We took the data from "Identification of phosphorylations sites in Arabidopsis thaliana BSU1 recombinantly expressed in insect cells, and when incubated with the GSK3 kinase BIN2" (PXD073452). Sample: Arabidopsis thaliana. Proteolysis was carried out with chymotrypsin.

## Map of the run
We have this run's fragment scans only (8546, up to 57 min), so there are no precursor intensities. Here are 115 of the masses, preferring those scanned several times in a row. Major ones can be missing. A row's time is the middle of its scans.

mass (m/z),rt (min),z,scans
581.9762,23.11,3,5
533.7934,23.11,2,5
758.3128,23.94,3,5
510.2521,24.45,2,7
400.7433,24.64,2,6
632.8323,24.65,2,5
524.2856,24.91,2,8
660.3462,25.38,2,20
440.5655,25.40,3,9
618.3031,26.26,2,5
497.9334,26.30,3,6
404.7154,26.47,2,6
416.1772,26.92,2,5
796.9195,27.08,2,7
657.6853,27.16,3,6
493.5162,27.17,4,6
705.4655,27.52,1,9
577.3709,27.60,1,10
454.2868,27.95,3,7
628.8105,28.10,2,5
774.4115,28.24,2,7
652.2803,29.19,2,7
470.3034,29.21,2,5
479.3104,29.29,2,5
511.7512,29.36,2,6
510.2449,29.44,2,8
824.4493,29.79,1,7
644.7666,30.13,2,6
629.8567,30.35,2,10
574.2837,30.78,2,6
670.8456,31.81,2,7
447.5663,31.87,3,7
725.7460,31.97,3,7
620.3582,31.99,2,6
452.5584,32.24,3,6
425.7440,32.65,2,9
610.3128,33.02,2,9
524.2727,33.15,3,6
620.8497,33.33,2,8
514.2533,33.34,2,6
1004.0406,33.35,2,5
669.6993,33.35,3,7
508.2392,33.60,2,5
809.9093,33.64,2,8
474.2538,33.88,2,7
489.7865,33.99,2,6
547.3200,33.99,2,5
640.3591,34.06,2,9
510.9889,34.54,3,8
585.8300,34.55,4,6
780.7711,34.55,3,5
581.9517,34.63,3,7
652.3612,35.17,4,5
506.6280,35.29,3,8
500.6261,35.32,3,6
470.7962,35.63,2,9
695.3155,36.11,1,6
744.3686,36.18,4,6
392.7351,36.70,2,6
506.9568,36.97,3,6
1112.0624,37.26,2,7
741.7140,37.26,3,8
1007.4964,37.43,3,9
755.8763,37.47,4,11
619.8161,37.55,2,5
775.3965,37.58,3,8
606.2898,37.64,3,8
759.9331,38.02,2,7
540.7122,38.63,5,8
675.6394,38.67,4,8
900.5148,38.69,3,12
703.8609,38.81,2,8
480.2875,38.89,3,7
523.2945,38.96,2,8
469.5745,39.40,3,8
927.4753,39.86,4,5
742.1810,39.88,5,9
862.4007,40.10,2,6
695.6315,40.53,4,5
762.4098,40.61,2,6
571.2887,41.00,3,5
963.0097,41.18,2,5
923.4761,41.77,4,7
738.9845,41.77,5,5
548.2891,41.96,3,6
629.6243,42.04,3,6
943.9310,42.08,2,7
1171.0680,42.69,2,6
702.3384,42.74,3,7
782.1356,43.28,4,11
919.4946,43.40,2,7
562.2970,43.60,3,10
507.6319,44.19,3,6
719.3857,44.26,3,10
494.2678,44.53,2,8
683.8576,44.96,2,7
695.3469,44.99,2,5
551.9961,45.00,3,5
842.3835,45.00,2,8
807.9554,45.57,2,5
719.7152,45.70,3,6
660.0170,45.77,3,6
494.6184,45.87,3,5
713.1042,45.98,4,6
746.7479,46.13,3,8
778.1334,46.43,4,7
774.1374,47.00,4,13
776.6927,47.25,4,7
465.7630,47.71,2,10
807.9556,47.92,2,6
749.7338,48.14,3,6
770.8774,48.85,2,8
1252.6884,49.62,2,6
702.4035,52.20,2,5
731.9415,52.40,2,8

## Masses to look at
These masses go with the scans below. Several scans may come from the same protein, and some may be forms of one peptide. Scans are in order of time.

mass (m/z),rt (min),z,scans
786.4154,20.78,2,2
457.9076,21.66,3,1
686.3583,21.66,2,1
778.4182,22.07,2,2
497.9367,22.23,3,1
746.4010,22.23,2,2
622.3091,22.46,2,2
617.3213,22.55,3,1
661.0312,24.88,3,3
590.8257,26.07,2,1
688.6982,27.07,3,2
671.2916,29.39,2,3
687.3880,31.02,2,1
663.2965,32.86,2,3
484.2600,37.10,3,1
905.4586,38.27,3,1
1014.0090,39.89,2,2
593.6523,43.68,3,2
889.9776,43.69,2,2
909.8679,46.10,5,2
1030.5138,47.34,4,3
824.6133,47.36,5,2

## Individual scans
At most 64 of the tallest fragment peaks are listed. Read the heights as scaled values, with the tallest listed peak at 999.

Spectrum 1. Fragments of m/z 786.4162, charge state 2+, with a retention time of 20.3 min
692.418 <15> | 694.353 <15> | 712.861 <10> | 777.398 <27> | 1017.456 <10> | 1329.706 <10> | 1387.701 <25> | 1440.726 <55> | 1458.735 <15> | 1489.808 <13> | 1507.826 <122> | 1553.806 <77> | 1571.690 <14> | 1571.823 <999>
ID: ALKKNHKEEM[Oxidation]SQL
Match confidence: fairly high, 90%
Alternatives: none in contention
Protein: Keratin, type I cytoskeletal 9 (KRT9, P35527, Homo sapiens) (or a close relative), a common contaminant
What each peak is: 692.418 -> b_6, 694.353 -> y_11^2+, 777.398 -> precursor-H2O^2+, 1017.456 -> y_8, 1387.701 -> y_11, 1440.726 -> b_12, 1571.823 -> precursor

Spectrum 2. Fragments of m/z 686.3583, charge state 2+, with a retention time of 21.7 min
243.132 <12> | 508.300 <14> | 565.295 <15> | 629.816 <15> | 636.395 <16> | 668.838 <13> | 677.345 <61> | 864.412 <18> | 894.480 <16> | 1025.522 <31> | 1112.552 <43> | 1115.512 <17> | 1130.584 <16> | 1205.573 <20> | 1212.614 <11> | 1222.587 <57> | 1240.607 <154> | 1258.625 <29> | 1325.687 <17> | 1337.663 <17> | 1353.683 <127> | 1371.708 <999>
ID: KKNHKEEMSQL
Match confidence: high, 99%
Alternatives: none in contention
Protein: Keratin, type I cytoskeletal 9 (KRT9, P35527, Homo sapiens) (or a close relative), a common contaminant
What each peak is: 243.132 -> y_2-NH3, 508.300 -> b_4, 636.395 -> b_5, 677.345 -> precursor-H2O^2+, 864.412 -> y_7, 894.480 -> b_7, 1025.522 -> b_8, 1112.552 -> b_9, 1115.512 -> y_9, 1212.614 -> a_10, 1240.607 -> b_10, 1371.708 -> precursor

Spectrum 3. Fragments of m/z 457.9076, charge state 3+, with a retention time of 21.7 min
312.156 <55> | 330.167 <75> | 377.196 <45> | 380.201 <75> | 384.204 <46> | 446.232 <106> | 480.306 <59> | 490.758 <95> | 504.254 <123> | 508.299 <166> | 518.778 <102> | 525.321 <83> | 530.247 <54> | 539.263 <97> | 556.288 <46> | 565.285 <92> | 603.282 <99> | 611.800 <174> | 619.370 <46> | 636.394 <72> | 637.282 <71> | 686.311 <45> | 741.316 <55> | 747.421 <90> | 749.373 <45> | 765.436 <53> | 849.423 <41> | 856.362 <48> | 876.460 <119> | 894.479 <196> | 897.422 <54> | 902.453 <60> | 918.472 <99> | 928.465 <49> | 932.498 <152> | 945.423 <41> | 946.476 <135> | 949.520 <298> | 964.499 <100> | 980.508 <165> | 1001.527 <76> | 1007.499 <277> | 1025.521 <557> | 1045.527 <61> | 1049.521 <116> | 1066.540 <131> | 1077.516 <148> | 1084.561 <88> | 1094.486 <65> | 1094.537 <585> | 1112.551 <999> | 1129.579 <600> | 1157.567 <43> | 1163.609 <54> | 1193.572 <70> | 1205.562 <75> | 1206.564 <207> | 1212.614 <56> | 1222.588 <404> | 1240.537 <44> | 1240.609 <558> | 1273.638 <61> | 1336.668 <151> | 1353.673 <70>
The same neutral mass as scan 2, in a different charge state and at about the same time. Recurring here: that scan's b_4, b_5, b_7, b_8, b_9 and b_10.
ID: KKNHKEEMSQL
Match confidence: high, 99%
Alternatives: none in contention
Protein: Keratin, type I cytoskeletal 9 (KRT9, P35527, Homo sapiens) (or a close relative), a common contaminant
What each peak is: 330.167 -> y_3-NH3, 380.201 -> internal-KNH, 480.306 -> a_4, 504.254 -> b_8-H2O^2+, 508.299 -> b_4, 611.800 -> b_10-H2O^2+, 619.370 -> b_5-NH3, 636.394 -> b_5, 747.421 -> b_6-H2O, 765.436 -> b_6, 876.460 -> b_7-H2O, 894.479 -> b_7, 1025.521 -> b_8, 1084.561 -> a_9, 1094.537 -> b_9-H2O, 1112.551 -> b_9, 1212.614 -> a_10, 1222.588 -> b_10-H2O, 1240.609 -> b_10

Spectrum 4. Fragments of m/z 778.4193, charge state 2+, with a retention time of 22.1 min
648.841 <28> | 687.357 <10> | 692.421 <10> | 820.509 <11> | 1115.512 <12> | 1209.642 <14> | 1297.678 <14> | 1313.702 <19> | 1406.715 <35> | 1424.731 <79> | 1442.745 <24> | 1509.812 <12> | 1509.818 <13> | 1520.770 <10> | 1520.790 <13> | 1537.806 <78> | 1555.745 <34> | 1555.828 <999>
Compared with scan 2, this peptide measures about 184.12 Da heavier. The peaks in common include that scan's y_9. Moved by the same mass: scan 2's b_4 to 692.421 (b_6 here), b_5 to 820.509 (b_7 here), b_8 to 1209.642 (b_10 here), b_10 to 1424.731 (b_12 here).
ID: ALKKNHKEEMSQL
Match confidence: fairly high, 90%
Alternatives: none in contention
Protein: Keratin, type I cytoskeletal 9 (KRT9, P35527, Homo sapiens) (or a close relative), a common contaminant
What each peak is: 648.841 -> b_11^2+, 692.421 -> b_6, 820.509 -> b_7, 1115.512 -> y_9, 1209.642 -> b_10, 1406.715 -> b_12-H2O, 1424.731 -> b_12, 1555.828 -> precursor

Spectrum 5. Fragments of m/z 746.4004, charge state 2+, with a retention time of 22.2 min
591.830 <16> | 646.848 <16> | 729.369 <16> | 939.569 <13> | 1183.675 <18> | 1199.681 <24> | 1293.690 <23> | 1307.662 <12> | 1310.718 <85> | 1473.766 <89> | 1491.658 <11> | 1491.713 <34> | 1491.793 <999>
ID: IAKNRKDIENQY
Match confidence: fairly high, 90%
Alternatives: none in contention
Protein: Keratin, type I cytoskeletal 9 (KRT9, P35527, Homo sapiens) (or a close relative), a common contaminant
What each peak is: 591.830 -> b_10^2+, 646.848 -> b_11-H2O^2+, 939.569 -> b_8, 1293.690 -> b_11-NH3, 1307.662 -> y_10, 1310.718 -> b_11, 1491.793 -> precursor

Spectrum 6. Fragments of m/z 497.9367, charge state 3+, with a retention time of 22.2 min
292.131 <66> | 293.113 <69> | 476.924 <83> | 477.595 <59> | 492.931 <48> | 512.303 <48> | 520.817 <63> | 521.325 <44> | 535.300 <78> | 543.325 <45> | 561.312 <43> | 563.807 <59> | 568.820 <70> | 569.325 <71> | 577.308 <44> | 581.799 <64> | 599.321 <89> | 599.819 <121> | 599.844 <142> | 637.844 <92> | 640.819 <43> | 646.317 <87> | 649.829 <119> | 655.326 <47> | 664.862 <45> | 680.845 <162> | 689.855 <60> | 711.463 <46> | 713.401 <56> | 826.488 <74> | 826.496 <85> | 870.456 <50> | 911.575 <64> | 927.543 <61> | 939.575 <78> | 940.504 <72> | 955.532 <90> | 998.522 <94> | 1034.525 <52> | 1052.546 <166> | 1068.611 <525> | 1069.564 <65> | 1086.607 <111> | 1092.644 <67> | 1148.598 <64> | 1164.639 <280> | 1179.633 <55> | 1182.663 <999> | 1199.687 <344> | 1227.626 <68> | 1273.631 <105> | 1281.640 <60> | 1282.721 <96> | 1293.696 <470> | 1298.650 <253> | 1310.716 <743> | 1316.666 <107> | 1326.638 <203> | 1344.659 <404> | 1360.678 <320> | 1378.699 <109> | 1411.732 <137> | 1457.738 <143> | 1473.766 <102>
ID: IAKNRKDIENQY
Match confidence: high, 99%
Alternatives: none in contention
Protein: Keratin, type I cytoskeletal 9 (KRT9, P35527, Homo sapiens) (or a close relative), a common contaminant
What each peak is: 292.131 -> y_2-H2O, 293.113 -> y_2-NH3, 680.845 -> y_11-H2O^2+, 689.855 -> y_11^2+, 711.463 -> b_6, 826.488 -> b_7, 911.575 -> a_8, 939.575 -> b_8, 1068.611 -> b_9, 1164.639 -> b_10-H2O, 1182.663 -> b_10, 1282.721 -> a_11, 1293.696 -> b_11-NH3, 1310.716 -> b_11, 1360.678 -> y_11-H2O, 1378.699 -> y_11

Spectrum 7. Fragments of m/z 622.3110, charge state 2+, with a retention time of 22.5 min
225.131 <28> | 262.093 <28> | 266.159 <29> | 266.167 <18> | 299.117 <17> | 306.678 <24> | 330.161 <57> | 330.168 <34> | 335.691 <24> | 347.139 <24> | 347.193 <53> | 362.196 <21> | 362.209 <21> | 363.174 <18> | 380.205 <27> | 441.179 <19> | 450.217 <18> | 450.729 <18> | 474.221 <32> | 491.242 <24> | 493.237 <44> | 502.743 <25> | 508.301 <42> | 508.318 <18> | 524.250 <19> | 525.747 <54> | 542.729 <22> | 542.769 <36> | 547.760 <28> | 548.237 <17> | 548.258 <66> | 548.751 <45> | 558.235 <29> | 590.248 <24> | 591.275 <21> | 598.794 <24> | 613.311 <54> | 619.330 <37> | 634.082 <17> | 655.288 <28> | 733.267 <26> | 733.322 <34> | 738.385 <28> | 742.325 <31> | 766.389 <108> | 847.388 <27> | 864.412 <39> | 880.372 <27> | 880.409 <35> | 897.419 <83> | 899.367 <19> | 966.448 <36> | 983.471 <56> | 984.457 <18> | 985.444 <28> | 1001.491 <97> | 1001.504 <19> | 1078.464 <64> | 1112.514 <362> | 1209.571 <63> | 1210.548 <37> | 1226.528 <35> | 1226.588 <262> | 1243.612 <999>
Relative to scan 3, this peptide measures about 128.09 Da lighter. Moved by the same mass: scan 3's b_4 to 380.205 (b_3 here), b_5 to 508.301 (b_4 here), b_7 to 766.389 (b_6 here), b_8 to 897.419 (b_7 here), b_9 to 984.457 (b_8 here).
ID: KNHKEEMSQL
Match confidence: high, 99%
Alternatives: none in contention
Protein: Keratin, type I cytoskeletal 9 (KRT9, P35527, Homo sapiens) (or a close relative), a common contaminant
What each peak is: 225.131 -> b_2-H2O, 330.168 -> y_3-NH3, 347.139 -> internal-MSQ, 347.193 -> y_3, 362.196 -> b_3-H2O, 363.174 -> b_3-NH3, 380.205 -> b_3, 508.301 -> b_4, 524.250 -> internal-HKEE, 547.760 -> b_9-H2O^2+, 548.258 -> b_9-NH3^2+, 590.248 -> y_5-NH3, 613.311 -> precursor-H2O^2+, 619.330 -> b_5-H2O, 766.389 -> b_6, 847.388 -> y_7-NH3, 864.412 -> y_7, 880.409 -> b_7-NH3, 897.419 -> b_7, 966.448 -> b_8-H2O, 983.471 -> y_8-H2O, 984.457 -> b_8, 1001.491 -> y_8, 1112.514 -> b_9, 1243.612 -> precursor

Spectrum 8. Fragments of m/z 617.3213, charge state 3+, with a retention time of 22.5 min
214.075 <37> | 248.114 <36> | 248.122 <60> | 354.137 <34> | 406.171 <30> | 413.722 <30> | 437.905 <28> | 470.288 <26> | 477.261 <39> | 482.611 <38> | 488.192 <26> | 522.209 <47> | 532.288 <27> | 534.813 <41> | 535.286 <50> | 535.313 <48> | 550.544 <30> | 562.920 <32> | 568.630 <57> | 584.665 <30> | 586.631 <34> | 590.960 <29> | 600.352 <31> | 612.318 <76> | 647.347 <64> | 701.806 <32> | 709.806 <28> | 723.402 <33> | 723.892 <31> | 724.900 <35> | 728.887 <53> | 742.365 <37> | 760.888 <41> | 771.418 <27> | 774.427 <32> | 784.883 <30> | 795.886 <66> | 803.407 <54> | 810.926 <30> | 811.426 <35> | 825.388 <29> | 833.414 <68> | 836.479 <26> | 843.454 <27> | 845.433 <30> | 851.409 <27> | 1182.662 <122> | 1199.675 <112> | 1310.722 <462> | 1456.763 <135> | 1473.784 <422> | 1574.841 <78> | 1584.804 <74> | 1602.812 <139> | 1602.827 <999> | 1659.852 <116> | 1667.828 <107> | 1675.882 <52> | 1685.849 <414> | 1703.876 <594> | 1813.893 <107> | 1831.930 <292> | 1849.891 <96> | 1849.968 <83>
ID: IAKNRKDIENQYETQ
Match confidence: high, 99%
Alternatives: none in contention
Protein: Keratin, type I cytoskeletal 9 (KRT9, P35527, Homo sapiens) (or a close relative), a common contaminant
What each peak is: 248.122 -> y_2, 406.171 -> internal-NQY, 470.288 -> b_8^2+, 534.813 -> b_9^2+, 535.313 -> b_9^2+ M+1, 647.347 -> b_11-NH3^2+, 728.887 -> b_12-NH3^2+, 833.414 -> y_13^2+, 1182.662 -> b_10, 1310.722 -> b_11, 1456.763 -> b_12-NH3, 1473.784 -> b_12, 1574.841 -> a_13, 1584.804 -> b_13-H2O, 1602.827 -> b_13, 1675.882 -> a_14, 1703.876 -> b_14

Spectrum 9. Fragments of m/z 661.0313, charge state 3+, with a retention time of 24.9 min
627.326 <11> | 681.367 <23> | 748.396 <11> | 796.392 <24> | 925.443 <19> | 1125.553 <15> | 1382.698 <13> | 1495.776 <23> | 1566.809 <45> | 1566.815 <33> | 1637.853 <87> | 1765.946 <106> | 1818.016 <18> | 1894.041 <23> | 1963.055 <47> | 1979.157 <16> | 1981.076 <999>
ID: SKKAALEKSLEDTKNRY
Match confidence: high, 99%
Alternatives: none in contention
Protein: Keratin, type I cytoskeletal 9 (KRT9, P35527, Homo sapiens) (or a close relative), a common contaminant
What each peak is: 627.326 -> y_10^2+, 681.367 -> y_5, 748.396 -> y_12^2+, 796.392 -> y_6, 925.443 -> y_7, 1125.553 -> y_9, 1382.698 -> y_11, 1495.776 -> y_12, 1566.815 -> y_13, 1637.853 -> y_14, 1765.946 -> y_15, 1894.041 -> y_16, 1981.076 -> precursor

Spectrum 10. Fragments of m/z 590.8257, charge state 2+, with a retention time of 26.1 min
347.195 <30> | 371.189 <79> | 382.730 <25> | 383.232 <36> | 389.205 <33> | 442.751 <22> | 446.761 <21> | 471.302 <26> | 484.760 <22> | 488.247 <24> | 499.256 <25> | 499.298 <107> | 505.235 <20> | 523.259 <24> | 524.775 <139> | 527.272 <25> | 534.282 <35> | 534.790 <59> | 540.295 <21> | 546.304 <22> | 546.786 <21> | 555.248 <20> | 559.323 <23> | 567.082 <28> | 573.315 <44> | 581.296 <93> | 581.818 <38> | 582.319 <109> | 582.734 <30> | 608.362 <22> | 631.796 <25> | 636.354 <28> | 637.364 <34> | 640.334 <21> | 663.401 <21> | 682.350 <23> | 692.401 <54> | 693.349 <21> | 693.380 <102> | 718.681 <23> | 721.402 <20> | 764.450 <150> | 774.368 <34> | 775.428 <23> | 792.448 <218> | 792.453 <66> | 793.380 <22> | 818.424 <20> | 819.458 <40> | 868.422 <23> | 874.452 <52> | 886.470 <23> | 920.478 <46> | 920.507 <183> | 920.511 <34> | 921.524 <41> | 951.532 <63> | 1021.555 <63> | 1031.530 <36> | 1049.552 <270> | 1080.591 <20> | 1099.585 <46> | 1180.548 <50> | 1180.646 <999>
ID: TQLRHGVQEL
Match confidence: high, 99%
Alternatives: none in contention
Protein: Keratin, type I cytoskeletal 9 (KRT9, P35527, Homo sapiens) (or a close relative), a common contaminant
What each peak is: 347.195 -> b_6^2+, 371.189 -> y_3-H2O, 389.205 -> y_3, 471.302 -> a_4, 499.298 -> b_4, 527.272 -> y_5-H2O, 540.295 -> y_9^2+, 581.818 -> precursor-H2O^2+, 582.319 -> precursor-NH3^2+, 608.362 -> a_5, 636.354 -> b_5, 682.350 -> y_6, 693.380 -> b_6, 764.450 -> a_7, 775.428 -> b_7-NH3, 792.448 -> b_7, 920.507 -> b_8, 951.532 -> y_8, 1021.555 -> a_9, 1031.530 -> b_9-H2O, 1049.552 -> b_9, 1180.646 -> precursor

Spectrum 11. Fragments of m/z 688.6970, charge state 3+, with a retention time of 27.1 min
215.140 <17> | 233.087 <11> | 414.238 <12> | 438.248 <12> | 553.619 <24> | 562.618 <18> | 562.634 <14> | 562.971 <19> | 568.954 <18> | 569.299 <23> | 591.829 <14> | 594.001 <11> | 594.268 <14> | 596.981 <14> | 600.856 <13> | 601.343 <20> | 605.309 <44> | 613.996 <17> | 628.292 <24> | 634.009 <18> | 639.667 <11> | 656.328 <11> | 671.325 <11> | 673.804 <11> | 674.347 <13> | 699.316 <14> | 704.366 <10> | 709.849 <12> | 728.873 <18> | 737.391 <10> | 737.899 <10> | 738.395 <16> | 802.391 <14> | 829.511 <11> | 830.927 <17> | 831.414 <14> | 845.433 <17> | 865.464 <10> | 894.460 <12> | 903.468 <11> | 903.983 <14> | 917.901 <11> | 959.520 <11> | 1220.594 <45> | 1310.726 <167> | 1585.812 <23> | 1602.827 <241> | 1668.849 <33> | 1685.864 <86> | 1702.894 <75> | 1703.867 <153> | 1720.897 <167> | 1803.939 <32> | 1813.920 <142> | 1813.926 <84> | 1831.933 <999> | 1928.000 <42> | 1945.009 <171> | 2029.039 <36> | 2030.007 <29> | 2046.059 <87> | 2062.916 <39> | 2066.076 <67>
Relative to scan 8, this peptide measures about 214.13 Da heavier. Shared peaks include that scan's b_11, b_13 and b_14.
ID: IAKNRKDIENQYETQIT
Match confidence: fairly high, 85%
Alternatives: anything else, very low, 15%
Protein: Keratin, type I cytoskeletal 9 (KRT9, P35527, Homo sapiens) (or a close relative), a common contaminant
What each peak is: 215.140 -> y_2-H2O, 591.829 -> b_10^2+, 728.873 -> b_12-NH3^2+, 737.391 -> b_12^2+, 737.899 -> b_12^2+ M+1, 738.395 -> b_12^2+ M+2, 1220.594 -> y_10-H2O, 1310.726 -> b_11, 1585.812 -> b_13-NH3, 1602.827 -> b_13, 1685.864 -> b_14-H2O, 1703.867 -> b_14, 1803.939 -> a_15, 1813.920 -> b_15-H2O, 1831.933 -> b_15, 1928.000 -> b_16-NH3, 1945.009 -> b_16

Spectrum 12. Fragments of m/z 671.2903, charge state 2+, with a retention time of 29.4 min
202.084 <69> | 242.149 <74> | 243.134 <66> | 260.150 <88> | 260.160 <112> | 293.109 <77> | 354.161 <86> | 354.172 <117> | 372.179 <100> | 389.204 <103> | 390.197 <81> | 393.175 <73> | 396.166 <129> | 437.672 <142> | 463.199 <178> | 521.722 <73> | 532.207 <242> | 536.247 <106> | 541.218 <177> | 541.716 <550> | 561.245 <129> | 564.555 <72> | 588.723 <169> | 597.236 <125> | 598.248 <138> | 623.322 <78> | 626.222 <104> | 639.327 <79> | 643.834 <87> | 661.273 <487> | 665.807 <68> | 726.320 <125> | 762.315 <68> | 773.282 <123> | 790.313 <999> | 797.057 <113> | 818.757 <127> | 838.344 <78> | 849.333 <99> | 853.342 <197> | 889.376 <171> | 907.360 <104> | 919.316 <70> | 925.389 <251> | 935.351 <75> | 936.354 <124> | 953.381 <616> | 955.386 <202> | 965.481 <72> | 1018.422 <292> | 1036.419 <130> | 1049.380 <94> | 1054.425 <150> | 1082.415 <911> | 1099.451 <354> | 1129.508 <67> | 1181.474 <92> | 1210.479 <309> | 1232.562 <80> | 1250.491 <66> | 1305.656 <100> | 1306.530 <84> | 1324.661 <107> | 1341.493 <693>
ID: NDM[Oxidation]RQEYEQL
Match confidence: high, 99%
Alternatives: none in contention
Protein: Keratin, type I cytoskeletal 9 (KRT9, P35527, Homo sapiens) (or a close relative), a common contaminant
What each peak is: 202.084 -> a_2, 242.149 -> y_2-H2O, 243.134 -> y_2-NH3, 260.160 -> y_2, 372.179 -> y_3-NH3, 389.204 -> y_3, 541.716 -> b_8^2+, 561.245 -> internal-M[Oxidation]RQE, 597.236 -> b_9-NH3^2+, 661.273 -> b_5, 726.320 -> b_6-CH4SO, 773.282 -> b_6-NH3, 790.313 -> b_6, 889.376 -> b_7-CH4SO, 925.389 -> a_7, 935.351 -> b_7-H2O, 936.354 -> b_7-NH3, 953.381 -> b_7, 965.481 -> y_7, 1018.422 -> b_8-CH4SO, 1054.425 -> a_8, 1082.415 -> b_8, 1210.479 -> b_9

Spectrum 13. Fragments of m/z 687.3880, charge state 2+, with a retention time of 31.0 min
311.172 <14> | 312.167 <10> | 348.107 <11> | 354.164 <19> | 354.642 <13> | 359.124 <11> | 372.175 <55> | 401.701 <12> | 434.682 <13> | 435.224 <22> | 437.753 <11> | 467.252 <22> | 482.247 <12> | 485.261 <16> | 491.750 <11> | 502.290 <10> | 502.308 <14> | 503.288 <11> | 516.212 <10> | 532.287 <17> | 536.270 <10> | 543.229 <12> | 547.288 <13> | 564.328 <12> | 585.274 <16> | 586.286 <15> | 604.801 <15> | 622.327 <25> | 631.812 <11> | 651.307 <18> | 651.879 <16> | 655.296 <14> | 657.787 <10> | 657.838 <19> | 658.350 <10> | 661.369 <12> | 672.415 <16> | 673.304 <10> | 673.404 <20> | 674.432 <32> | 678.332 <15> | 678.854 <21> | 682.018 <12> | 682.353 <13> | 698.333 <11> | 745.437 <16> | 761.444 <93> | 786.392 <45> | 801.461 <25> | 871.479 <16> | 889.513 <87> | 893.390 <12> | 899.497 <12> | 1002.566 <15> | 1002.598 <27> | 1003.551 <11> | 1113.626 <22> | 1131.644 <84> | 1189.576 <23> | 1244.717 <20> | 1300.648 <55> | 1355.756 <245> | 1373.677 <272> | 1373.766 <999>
ID: EIELQSQLSKKA
Match confidence: high, 99%
Alternatives: none in contention
Protein: Keratin, type I cytoskeletal 9 (KRT9, P35527, Homo sapiens) (or a close relative), a common contaminant
What each peak is: 354.164 -> b_3-H2O, 372.175 -> b_3, 467.252 -> b_4-H2O, 485.261 -> b_4, 674.432 -> y_6, 682.353 -> b_6-H2O, 761.444 -> y_7, 889.513 -> y_8, 1002.598 -> y_9, 1113.626 -> y_10-H2O, 1131.644 -> y_10, 1244.717 -> y_11, 1373.766 -> precursor

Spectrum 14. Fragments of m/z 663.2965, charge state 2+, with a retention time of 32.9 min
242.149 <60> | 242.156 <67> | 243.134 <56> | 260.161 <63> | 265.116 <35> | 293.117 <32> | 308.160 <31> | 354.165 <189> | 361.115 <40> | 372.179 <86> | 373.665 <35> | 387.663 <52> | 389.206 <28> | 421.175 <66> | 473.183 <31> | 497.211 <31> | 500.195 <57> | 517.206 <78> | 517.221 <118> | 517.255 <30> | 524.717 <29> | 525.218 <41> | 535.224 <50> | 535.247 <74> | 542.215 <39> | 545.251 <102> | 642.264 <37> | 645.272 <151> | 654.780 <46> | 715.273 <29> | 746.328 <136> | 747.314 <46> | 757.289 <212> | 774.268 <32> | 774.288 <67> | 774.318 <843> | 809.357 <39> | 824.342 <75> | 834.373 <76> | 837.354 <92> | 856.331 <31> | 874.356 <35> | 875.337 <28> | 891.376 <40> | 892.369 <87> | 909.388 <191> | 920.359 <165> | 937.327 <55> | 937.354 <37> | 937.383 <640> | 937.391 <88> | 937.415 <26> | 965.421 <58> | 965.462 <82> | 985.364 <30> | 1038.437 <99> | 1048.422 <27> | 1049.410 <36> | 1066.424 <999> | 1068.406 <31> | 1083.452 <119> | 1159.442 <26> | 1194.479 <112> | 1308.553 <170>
Against scan 12, this peptide measures about 15.99 Da lighter. Shared peaks include scan 12's y_2, y_3 and y_7. Moved by the same mass: scan 12's b_5 to 645.272, b_6 to 774.318, b_7 to 937.383, b_8 to 1066.424, b_9 to 1194.479.
ID: NDMRQEYEQL
Match confidence: high, 99%
Alternatives: none in contention
Protein: Keratin, type I cytoskeletal 9 (KRT9, P35527, Homo sapiens) (or a close relative), a common contaminant
What each peak is: 242.149 -> y_2-H2O, 243.134 -> y_2-NH3, 260.161 -> y_2, 361.115 -> b_3, 372.179 -> y_3-NH3, 387.663 -> b_6^2+, 389.206 -> y_3, 500.195 -> b_4-NH3, 517.221 -> b_4, 524.717 -> b_8-H2O^2+, 535.247 -> y_4-NH3, 545.251 -> internal-MRQE, 645.272 -> b_5, 654.780 -> precursor-NH3^2+, 746.328 -> a_6, 757.289 -> b_6-NH3, 774.318 -> b_6, 809.357 -> y_6, 909.388 -> a_7, 920.359 -> b_7-NH3, 937.383 -> b_7, 965.462 -> y_7, 1048.422 -> b_8-H2O, 1049.410 -> b_8-NH3, 1066.424 -> b_8, 1194.479 -> b_9

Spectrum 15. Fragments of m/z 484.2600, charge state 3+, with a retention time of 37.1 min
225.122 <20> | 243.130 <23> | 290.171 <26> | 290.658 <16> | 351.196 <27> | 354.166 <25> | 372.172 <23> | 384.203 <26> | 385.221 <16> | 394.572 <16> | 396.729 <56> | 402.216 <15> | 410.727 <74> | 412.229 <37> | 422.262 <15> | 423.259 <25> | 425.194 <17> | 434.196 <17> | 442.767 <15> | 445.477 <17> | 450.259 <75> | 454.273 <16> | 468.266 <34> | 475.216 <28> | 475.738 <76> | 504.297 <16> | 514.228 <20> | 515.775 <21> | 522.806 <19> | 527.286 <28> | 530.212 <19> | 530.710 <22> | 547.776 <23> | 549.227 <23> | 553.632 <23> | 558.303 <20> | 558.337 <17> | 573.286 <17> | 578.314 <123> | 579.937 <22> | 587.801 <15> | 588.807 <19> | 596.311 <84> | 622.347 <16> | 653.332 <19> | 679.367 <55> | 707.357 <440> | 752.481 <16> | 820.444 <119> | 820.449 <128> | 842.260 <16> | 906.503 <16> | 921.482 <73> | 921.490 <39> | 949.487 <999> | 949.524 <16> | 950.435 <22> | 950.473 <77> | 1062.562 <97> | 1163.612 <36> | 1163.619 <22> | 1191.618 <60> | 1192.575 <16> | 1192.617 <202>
ID: RHGVQELEIELQ
Match confidence: high, 99%
Alternatives: none in contention
Protein: Keratin, type I cytoskeletal 9 (KRT9, P35527, Homo sapiens) (or a close relative), a common contaminant
What each peak is: 243.130 -> y_2-NH3, 372.172 -> y_3-NH3, 402.216 -> b_7-NH3^2+, 410.727 -> b_7^2+, 422.262 -> a_4, 450.259 -> b_4, 578.314 -> b_5, 587.801 -> b_10-NH3^2+, 596.311 -> b_10^2+, 679.367 -> a_6, 707.357 -> b_6, 820.444 -> b_7, 921.490 -> a_8, 949.487 -> b_8, 1062.562 -> b_9, 1163.619 -> a_10, 1191.618 -> b_10

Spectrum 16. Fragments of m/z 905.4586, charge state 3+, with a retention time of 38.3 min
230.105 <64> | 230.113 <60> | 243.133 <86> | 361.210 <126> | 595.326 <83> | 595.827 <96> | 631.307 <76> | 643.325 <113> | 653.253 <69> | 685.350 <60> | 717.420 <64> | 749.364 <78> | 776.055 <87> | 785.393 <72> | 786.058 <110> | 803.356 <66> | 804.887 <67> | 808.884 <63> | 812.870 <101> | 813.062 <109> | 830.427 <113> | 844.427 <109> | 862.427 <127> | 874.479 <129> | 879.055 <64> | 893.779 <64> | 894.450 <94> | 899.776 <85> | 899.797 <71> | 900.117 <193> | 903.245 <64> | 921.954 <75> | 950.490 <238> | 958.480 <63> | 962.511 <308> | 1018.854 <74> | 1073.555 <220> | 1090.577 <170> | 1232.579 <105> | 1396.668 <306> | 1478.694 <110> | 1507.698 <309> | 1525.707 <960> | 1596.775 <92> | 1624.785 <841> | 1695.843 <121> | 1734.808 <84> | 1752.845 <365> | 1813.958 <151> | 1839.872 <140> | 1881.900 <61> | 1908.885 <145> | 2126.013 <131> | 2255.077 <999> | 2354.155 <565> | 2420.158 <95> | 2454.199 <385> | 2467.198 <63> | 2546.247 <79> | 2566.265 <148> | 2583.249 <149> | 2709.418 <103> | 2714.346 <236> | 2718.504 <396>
ID: ITQIEHEVSSSGQEVQSSAKEVTQL
Match confidence: fairly high, 90%
Alternatives: none in contention
Protein: Keratin, type I cytoskeletal 9 (KRT9, P35527, Homo sapiens) (or a close relative), a common contaminant
What each peak is: 230.113 -> internal-TQ, 243.133 -> y_2-NH3, 361.210 -> y_3, 595.326 -> y_11^2+, 595.827 -> y_11^2+ M+1, 717.420 -> y_6, 830.427 -> y_16-H2O^2+, 899.776 -> precursor-NH3^3+, 900.117 -> precursor-NH3^3+ M+1, 950.490 -> b_8, 962.511 -> y_9, 1073.555 -> y_10-NH3, 1090.577 -> y_10, 1396.668 -> b_13, 1507.698 -> b_14-H2O, 1525.707 -> b_14, 1624.785 -> b_15, 1734.808 -> b_16-H2O, 1752.845 -> b_16, 1839.872 -> b_17, 1908.885 -> b_18-H2O, 2126.013 -> b_20, 2255.077 -> b_21, 2354.155 -> b_22, 2566.265 -> b_24-NH3, 2583.249 -> b_24, 2714.346 -> precursor

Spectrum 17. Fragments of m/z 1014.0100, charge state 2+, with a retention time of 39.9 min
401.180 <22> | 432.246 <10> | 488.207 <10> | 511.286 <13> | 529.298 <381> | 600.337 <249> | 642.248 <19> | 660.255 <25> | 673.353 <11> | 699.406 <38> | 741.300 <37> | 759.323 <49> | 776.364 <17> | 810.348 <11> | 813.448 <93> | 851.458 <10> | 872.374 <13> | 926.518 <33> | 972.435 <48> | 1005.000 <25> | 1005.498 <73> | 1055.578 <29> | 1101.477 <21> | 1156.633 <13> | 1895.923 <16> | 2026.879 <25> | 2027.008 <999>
ID: TGQNSGDVNVEINVAPGKDL
Match confidence: high, 99%
Alternatives: none in contention
Protein: Keratin, type I cytoskeletal 9 (KRT9, P35527, Homo sapiens) (or a close relative), a common contaminant
What each peak is: 401.180 -> b_4, 432.246 -> y_4, 488.207 -> b_5, 511.286 -> y_5-H2O, 529.298 -> y_5, 600.337 -> y_6, 642.248 -> b_7-H2O, 660.255 -> b_7, 699.406 -> y_7, 759.323 -> b_8, 813.448 -> y_8, 926.518 -> y_9, 972.435 -> b_10, 1005.000 -> precursor-H2O^2+, 1005.498 -> precursor-NH3^2+, 1055.578 -> y_10, 1101.477 -> b_11, 1895.923 -> b_19, 2027.008 -> precursor

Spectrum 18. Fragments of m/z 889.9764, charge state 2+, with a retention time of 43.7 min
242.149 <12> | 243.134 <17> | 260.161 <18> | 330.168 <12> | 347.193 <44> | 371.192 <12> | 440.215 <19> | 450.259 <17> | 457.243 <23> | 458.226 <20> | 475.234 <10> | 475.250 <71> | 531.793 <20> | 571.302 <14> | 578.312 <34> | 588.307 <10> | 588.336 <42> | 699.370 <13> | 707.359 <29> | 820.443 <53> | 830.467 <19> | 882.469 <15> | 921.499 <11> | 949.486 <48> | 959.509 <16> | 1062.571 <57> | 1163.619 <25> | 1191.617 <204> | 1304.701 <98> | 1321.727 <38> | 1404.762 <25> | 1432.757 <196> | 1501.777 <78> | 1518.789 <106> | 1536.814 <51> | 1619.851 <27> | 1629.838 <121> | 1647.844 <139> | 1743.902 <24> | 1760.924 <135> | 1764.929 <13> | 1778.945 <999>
Compared with scan 15, this peptide measures about 328.18 Da heavier. Recurring here: that scan's b_4, b_5, b_6, b_7, b_8, b_9 and b_10.
ID: RHGVQELEIELQSQL
Match confidence: high, 99%
Alternatives: none in contention
Protein: Keratin, type I cytoskeletal 9 (KRT9, P35527, Homo sapiens) (or a close relative), a common contaminant
What each peak is: 242.149 -> y_2-H2O, 243.134 -> y_2-NH3, 260.161 -> y_2, 330.168 -> y_3-NH3, 347.193 -> y_3, 371.192 -> internal-QEL, 450.259 -> b_4, 457.243 -> y_4-H2O, 458.226 -> y_4-NH3, 475.250 -> y_4, 531.793 -> b_9^2+, 578.312 -> b_5, 588.336 -> y_5, 699.370 -> y_6-H2O, 707.359 -> b_6, 820.443 -> b_7, 830.467 -> y_7, 921.499 -> a_8, 949.486 -> b_8, 959.509 -> y_8, 1062.571 -> b_9, 1163.619 -> a_10, 1191.617 -> b_10, 1304.701 -> b_11, 1404.762 -> a_12, 1432.757 -> b_12, 1501.777 -> b_13-H2O, 1619.851 -> a_14, 1629.838 -> b_14-H2O, 1647.844 -> b_14, 1778.945 -> precursor

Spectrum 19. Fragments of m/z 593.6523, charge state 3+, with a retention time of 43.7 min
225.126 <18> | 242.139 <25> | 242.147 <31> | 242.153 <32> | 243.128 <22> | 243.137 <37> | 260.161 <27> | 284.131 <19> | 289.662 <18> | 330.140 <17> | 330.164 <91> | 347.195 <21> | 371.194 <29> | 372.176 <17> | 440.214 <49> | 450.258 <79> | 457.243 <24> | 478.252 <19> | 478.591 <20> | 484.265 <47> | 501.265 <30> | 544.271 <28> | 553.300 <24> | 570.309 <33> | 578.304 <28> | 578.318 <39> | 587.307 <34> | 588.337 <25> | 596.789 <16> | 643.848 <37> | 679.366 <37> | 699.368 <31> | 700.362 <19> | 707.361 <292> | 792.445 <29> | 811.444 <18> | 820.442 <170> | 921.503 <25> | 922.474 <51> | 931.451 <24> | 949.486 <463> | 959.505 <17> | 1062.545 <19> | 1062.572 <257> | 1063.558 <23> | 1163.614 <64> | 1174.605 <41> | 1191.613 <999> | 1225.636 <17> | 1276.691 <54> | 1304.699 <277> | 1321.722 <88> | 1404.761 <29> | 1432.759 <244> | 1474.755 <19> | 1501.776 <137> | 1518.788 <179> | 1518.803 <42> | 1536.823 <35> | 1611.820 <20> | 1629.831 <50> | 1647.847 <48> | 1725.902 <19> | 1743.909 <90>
The same neutral mass as scan 18, in a different charge state and at about the same time. Shared peaks include that scan's b_10, b_11, b_12, b_14, y_2, y_3, y_5 and y_8.
ID: RHGVQELEIELQSQL
Match confidence: high, 99%
Alternatives: none in contention
Protein: Keratin, type I cytoskeletal 9 (KRT9, P35527, Homo sapiens) (or a close relative), a common contaminant
What each peak is: 243.137 -> y_2-NH3, 260.161 -> y_2, 289.662 -> b_5^2+, 330.164 -> y_3-NH3, 347.195 -> y_3, 371.194 -> internal-QEL, 372.176 -> internal-ELE, 450.258 -> b_4, 457.243 -> y_4-H2O, 578.318 -> b_5, 587.307 -> b_10-H2O^2+, 588.337 -> y_5, 643.848 -> b_11-H2O^2+, 679.366 -> a_6, 699.368 -> y_6-H2O, 707.361 -> b_6, 792.445 -> a_7, 820.442 -> b_7, 949.486 -> b_8, 959.505 -> y_8, 1062.572 -> b_9, 1163.614 -> a_10, 1191.613 -> b_10, 1304.699 -> b_11, 1404.761 -> a_12, 1432.759 -> b_12, 1501.776 -> b_13-H2O, 1629.831 -> b_14-H2O, 1647.847 -> b_14

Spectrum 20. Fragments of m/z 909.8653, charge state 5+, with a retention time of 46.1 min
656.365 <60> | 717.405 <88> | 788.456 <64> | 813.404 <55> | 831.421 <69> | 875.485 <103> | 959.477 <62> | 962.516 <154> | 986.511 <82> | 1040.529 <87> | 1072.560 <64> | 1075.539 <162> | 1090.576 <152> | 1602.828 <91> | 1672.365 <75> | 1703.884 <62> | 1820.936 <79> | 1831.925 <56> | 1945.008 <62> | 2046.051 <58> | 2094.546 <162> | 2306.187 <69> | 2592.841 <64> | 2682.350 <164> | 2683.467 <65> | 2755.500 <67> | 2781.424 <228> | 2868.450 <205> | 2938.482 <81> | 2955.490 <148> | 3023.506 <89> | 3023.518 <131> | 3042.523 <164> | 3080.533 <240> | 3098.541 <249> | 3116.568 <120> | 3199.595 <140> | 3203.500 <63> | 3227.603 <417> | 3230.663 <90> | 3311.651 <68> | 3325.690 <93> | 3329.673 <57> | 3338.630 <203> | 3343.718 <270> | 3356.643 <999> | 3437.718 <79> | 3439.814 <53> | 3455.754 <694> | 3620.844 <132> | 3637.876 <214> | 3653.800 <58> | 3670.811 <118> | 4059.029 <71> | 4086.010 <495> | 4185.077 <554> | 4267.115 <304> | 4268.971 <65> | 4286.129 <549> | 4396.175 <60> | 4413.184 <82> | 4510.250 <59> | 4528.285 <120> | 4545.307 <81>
Against scan 16, this peptide measures about 1830.94 Da heavier. Recurring here: that scan's y_9 and y_10. Moved by the same mass: that scan's b_8 to 2781.424 (b_23 here), b_13 to 3227.603 (b_28 here), b_14 to 3356.643 (b_29 here), b_17 to 3670.811 (b_32 here), b_21 to 4086.010 (b_36 here).
ID: IAKNRKDIENQYETQITQIEHEVSSSGQEVQSSAKEVTQL
Match confidence: high, 99%
Alternatives: none in contention
Protein: Keratin, type I cytoskeletal 9 (KRT9, P35527, Homo sapiens) (or a close relative), a common contaminant
What each peak is: 788.456 -> y_7, 875.485 -> y_8, 962.516 -> y_9, 1072.560 -> y_10-H2O, 1090.576 -> y_10, 1602.828 -> b_13, 1703.884 -> b_14, 1831.925 -> b_15, 1945.008 -> b_16, 2046.051 -> b_17, 2682.350 -> b_22, 2781.424 -> b_23, 2868.450 -> b_24, 2938.482 -> b_25-NH3, 2955.490 -> b_25, 3042.523 -> b_26, 3199.595 -> a_28, 3227.603 -> b_28, 3338.630 -> b_29-H2O, 3356.643 -> b_29, 3437.718 -> b_30-H2O, 3653.800 -> b_32-NH3, 3670.811 -> b_32, 4086.010 -> b_36, 4185.077 -> b_37, 4286.129 -> b_38, 4396.175 -> b_39-H2O, 4545.307 -> precursor

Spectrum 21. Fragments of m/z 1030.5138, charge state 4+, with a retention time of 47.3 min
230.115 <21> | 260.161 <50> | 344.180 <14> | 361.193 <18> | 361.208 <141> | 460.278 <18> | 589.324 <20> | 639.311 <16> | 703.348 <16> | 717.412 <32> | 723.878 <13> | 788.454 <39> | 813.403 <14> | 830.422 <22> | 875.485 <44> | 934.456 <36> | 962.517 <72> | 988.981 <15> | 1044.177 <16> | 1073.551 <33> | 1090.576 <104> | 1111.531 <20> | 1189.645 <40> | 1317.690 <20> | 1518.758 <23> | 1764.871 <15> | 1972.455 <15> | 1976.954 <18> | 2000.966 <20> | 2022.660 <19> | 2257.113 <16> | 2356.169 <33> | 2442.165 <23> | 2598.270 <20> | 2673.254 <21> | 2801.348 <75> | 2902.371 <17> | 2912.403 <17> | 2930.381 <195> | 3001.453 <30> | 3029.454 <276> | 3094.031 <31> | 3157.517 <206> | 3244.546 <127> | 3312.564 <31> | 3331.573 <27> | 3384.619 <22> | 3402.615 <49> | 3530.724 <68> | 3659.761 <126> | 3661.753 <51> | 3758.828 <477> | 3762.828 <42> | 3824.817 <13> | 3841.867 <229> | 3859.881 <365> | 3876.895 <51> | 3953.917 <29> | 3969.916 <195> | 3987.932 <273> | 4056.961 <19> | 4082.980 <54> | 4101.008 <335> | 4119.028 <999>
Relative to scan 20, this peptide measures about 426.26 Da lighter. The peaks in common include scan 20's y_7, y_8, y_9 and y_10. Moved by the same mass: scan 20's b_16 to 1518.758 (b_12 here), b_28 to 2801.348 (b_24 here), b_29 to 2930.381 (b_25 here), b_32 to 3244.546 (b_28 here), b_36 to 3659.761 (b_32 here).
ID: RKDIENQYETQITQIEHEVSSSGQEVQSSAKEVTQL
Match confidence: high, 99%
Alternatives: none in contention
Protein: Keratin, type I cytoskeletal 9 (KRT9, P35527, Homo sapiens) (or a close relative), a common contaminant
What each peak is: 230.115 -> internal-TQ, 260.161 -> y_2, 344.180 -> y_3-NH3, 361.208 -> y_3, 460.278 -> y_4, 589.324 -> y_5, 639.311 -> b_10^2+, 703.348 -> b_11^2+, 717.412 -> y_6, 723.878 -> y_13^2+, 788.454 -> y_7, 830.422 -> y_16-H2O^2+, 875.485 -> y_8, 934.456 -> b_24^3+, 962.517 -> y_9, 1073.551 -> y_10-NH3, 1090.576 -> y_10, 1189.645 -> y_11, 1518.758 -> b_12, 1764.871 -> y_17, 2598.270 -> b_22-H2O, 2801.348 -> b_24, 2930.381 -> b_25, 3001.453 -> a_26, 3029.454 -> b_26, 3157.517 -> b_27, 3244.546 -> b_28, 3331.573 -> b_29, 3384.619 -> b_30-H2O, 3402.615 -> b_30, 3530.724 -> b_31, 3659.761 -> b_32, 3758.828 -> b_33, 3841.867 -> b_34-H2O, 3859.881 -> b_34, 3969.916 -> b_35-H2O, 3987.932 -> b_35, 4119.028 -> precursor

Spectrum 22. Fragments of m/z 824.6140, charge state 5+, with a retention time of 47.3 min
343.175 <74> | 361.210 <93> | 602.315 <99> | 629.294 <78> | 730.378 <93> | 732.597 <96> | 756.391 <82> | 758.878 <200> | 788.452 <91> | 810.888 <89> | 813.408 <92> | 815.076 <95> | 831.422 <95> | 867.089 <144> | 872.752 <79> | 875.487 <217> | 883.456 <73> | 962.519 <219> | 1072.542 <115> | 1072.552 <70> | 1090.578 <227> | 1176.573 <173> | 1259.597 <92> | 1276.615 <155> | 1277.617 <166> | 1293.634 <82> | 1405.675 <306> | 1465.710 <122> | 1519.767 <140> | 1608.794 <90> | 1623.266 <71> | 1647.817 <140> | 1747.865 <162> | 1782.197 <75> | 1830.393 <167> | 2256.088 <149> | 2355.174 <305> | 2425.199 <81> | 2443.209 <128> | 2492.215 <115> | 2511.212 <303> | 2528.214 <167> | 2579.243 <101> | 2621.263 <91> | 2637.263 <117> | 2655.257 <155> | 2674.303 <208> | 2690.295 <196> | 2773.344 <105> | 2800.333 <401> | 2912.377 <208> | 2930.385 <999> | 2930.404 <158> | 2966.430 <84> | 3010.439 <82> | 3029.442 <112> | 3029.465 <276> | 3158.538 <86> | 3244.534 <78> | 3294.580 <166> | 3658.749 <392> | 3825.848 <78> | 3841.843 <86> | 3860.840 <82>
The same neutral mass as scan 21, in a different charge state and at about the same time. Shared peaks include scan 21's b_25, b_26, b_28, y_3, y_7, y_8, y_9 and y_10.
ID: RKDIENQYETQITQIEHEVSSSGQEVQSSAKEVTQL
Match confidence: fairly high, 90%
Alternatives: none in contention
Protein: Keratin, type I cytoskeletal 9 (KRT9, P35527, Homo sapiens) (or a close relative), a common contaminant
What each peak is: 361.210 -> y_3, 756.391 -> b_6, 788.452 -> y_7, 872.752 -> b_22^3+, 875.487 -> y_8, 962.519 -> y_9, 1072.552 -> y_10-H2O, 1090.578 -> y_10, 1176.573 -> b_9, 1259.597 -> b_10-H2O, 1277.617 -> b_10, 1405.675 -> b_11, 1465.710 -> b_25^2+, 1747.865 -> b_14, 1830.393 -> b_32^2+, 2256.088 -> b_18, 2355.174 -> b_19, 2425.199 -> b_20-NH3, 2511.212 -> b_21-H2O, 2655.257 -> b_23-H2O, 2912.377 -> b_25-H2O, 2930.385 -> b_25, 3029.442 -> b_26, 3244.534 -> b_28, 3841.843 -> b_34-H2O

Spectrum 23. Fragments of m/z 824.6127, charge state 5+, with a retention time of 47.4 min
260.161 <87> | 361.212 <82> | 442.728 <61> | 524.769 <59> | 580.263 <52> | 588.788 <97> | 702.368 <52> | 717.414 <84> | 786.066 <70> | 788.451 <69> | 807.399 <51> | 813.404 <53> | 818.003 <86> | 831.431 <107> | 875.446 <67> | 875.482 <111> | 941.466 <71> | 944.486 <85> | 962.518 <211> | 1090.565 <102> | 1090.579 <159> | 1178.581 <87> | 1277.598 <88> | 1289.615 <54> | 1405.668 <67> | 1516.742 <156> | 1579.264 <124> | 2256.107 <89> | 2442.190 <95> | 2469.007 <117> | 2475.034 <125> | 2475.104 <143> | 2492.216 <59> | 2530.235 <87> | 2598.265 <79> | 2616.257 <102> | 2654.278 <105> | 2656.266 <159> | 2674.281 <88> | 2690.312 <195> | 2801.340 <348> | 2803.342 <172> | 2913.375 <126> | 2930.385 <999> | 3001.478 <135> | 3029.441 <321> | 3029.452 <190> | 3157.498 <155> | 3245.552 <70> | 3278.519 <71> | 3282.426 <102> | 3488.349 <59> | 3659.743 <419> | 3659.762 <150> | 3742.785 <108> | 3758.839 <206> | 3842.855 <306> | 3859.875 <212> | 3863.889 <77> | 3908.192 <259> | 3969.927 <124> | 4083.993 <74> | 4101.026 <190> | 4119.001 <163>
Same neutral mass as scan 21, in a different charge state and at about the same time. Shared peaks include scan 21's b_34, y_2, y_3, y_6, y_7, y_8, y_9 and y_10.
ID: RKDIENQYETQITQIEHEVSSSGQEVQSSAKEVTQL
Match confidence: fairly high, 90%
Alternatives: none in contention
Protein: Keratin, type I cytoskeletal 9 (KRT9, P35527, Homo sapiens) (or a close relative), a common contaminant
What each peak is: 260.161 -> y_2, 361.212 -> y_3, 442.728 -> b_7^2+, 580.263 -> b_9-NH3^2+, 588.788 -> b_9^2+, 717.414 -> y_6, 788.451 -> y_7, 875.482 -> y_8, 962.518 -> y_9, 1090.579 -> y_10, 1277.598 -> b_10, 1405.668 -> b_11, 1579.264 -> b_27^2+, 2256.107 -> b_18, 2442.190 -> b_20, 2598.265 -> b_22-H2O, 2616.257 -> b_22, 2656.266 -> b_23-NH3, 2801.340 -> b_24, 2913.375 -> b_25-NH3, 2930.385 -> b_25, 3029.441 -> b_26, 3157.498 -> b_27, 3659.743 -> b_32, 3758.839 -> b_33, 3842.855 -> b_34-NH3, 3859.875 -> b_34, 3969.927 -> b_35-H2O, 4119.001 -> precursor

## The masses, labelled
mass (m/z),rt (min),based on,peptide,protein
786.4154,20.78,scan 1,ALKKNHKEEM[Oxidation]SQL,"KRT9 of Homo sapiens (or a close relative), a contaminant"
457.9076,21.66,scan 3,KKNHKEEMSQL,"KRT9 of Homo sapiens (or a close relative), a contaminant"
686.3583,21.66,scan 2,KKNHKEEMSQL,"KRT9 of Homo sapiens (or a close relative), a contaminant"
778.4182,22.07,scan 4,ALKKNHKEEMSQL,"KRT9 of Homo sapiens (or a close relative), a contaminant"
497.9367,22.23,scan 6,IAKNRKDIENQY,"KRT9 of Homo sapiens (or a close relative), a contaminant"
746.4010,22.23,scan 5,IAKNRKDIENQY,"KRT9 of Homo sapiens (or a close relative), a contaminant"
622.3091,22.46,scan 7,KNHKEEMSQL,"KRT9 of Homo sapiens (or a close relative), a contaminant"
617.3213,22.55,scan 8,IAKNRKDIENQYETQ,"KRT9 of Homo sapiens (or a close relative), a contaminant"
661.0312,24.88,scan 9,SKKAALEKSLEDTKNRY,"KRT9 of Homo sapiens (or a close relative), a contaminant"
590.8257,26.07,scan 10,TQLRHGVQEL,"KRT9 of Homo sapiens (or a close relative), a contaminant"
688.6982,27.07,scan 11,IAKNRKDIENQYETQIT,"KRT9 of Homo sapiens (or a close relative), a contaminant"
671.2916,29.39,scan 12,NDM[Oxidation]RQEYEQL,"KRT9 of Homo sapiens (or a close relative), a contaminant"
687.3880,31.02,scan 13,EIELQSQLSKKA,"KRT9 of Homo sapiens (or a close relative), a contaminant"
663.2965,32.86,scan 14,NDMRQEYEQL,"KRT9 of Homo sapiens (or a close relative), a contaminant"
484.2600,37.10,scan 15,RHGVQELEIELQ,"KRT9 of Homo sapiens (or a close relative), a contaminant"
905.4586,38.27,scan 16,ITQIEHEVSSSGQEVQSSAKEVTQL,"KRT9 of Homo sapiens (or a close relative), a contaminant"
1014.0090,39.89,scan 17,TGQNSGDVNVEINVAPGKDL,"KRT9 of Homo sapiens (or a close relative), a contaminant"
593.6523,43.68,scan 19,RHGVQELEIELQSQL,"KRT9 of Homo sapiens (or a close relative), a contaminant"
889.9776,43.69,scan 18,RHGVQELEIELQSQL,"KRT9 of Homo sapiens (or a close relative), a contaminant"
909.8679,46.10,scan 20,IAKNRKDIENQYETQITQIEHEVSSSGQEVQSSAKEVTQL,"KRT9 of Homo sapiens (or a close relative), a contaminant"
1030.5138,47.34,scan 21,RKDIENQYETQITQIEHEVSSSGQEVQSSAKEVTQL,"KRT9 of Homo sapiens (or a close relative), a contaminant"
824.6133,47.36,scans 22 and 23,RKDIENQYETQITQIEHEVSSSGQEVQSSAKEVTQL,"KRT9 of Homo sapiens (or a close relative), a contaminant"

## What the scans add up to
- Scans 1, 2, 3, 4, 5, 6, 7, 8, 9, 10, 11, 12, 13, 14, 15, 16, 17, 18, 19, 20, 21, 22 and 23: 16 peptides of Keratin, type I cytoskeletal 9 (KRT9, P35527, Homo sapiens), a common contaminant. These scans cover residues 287-319 and 324-405 of its 623 residues.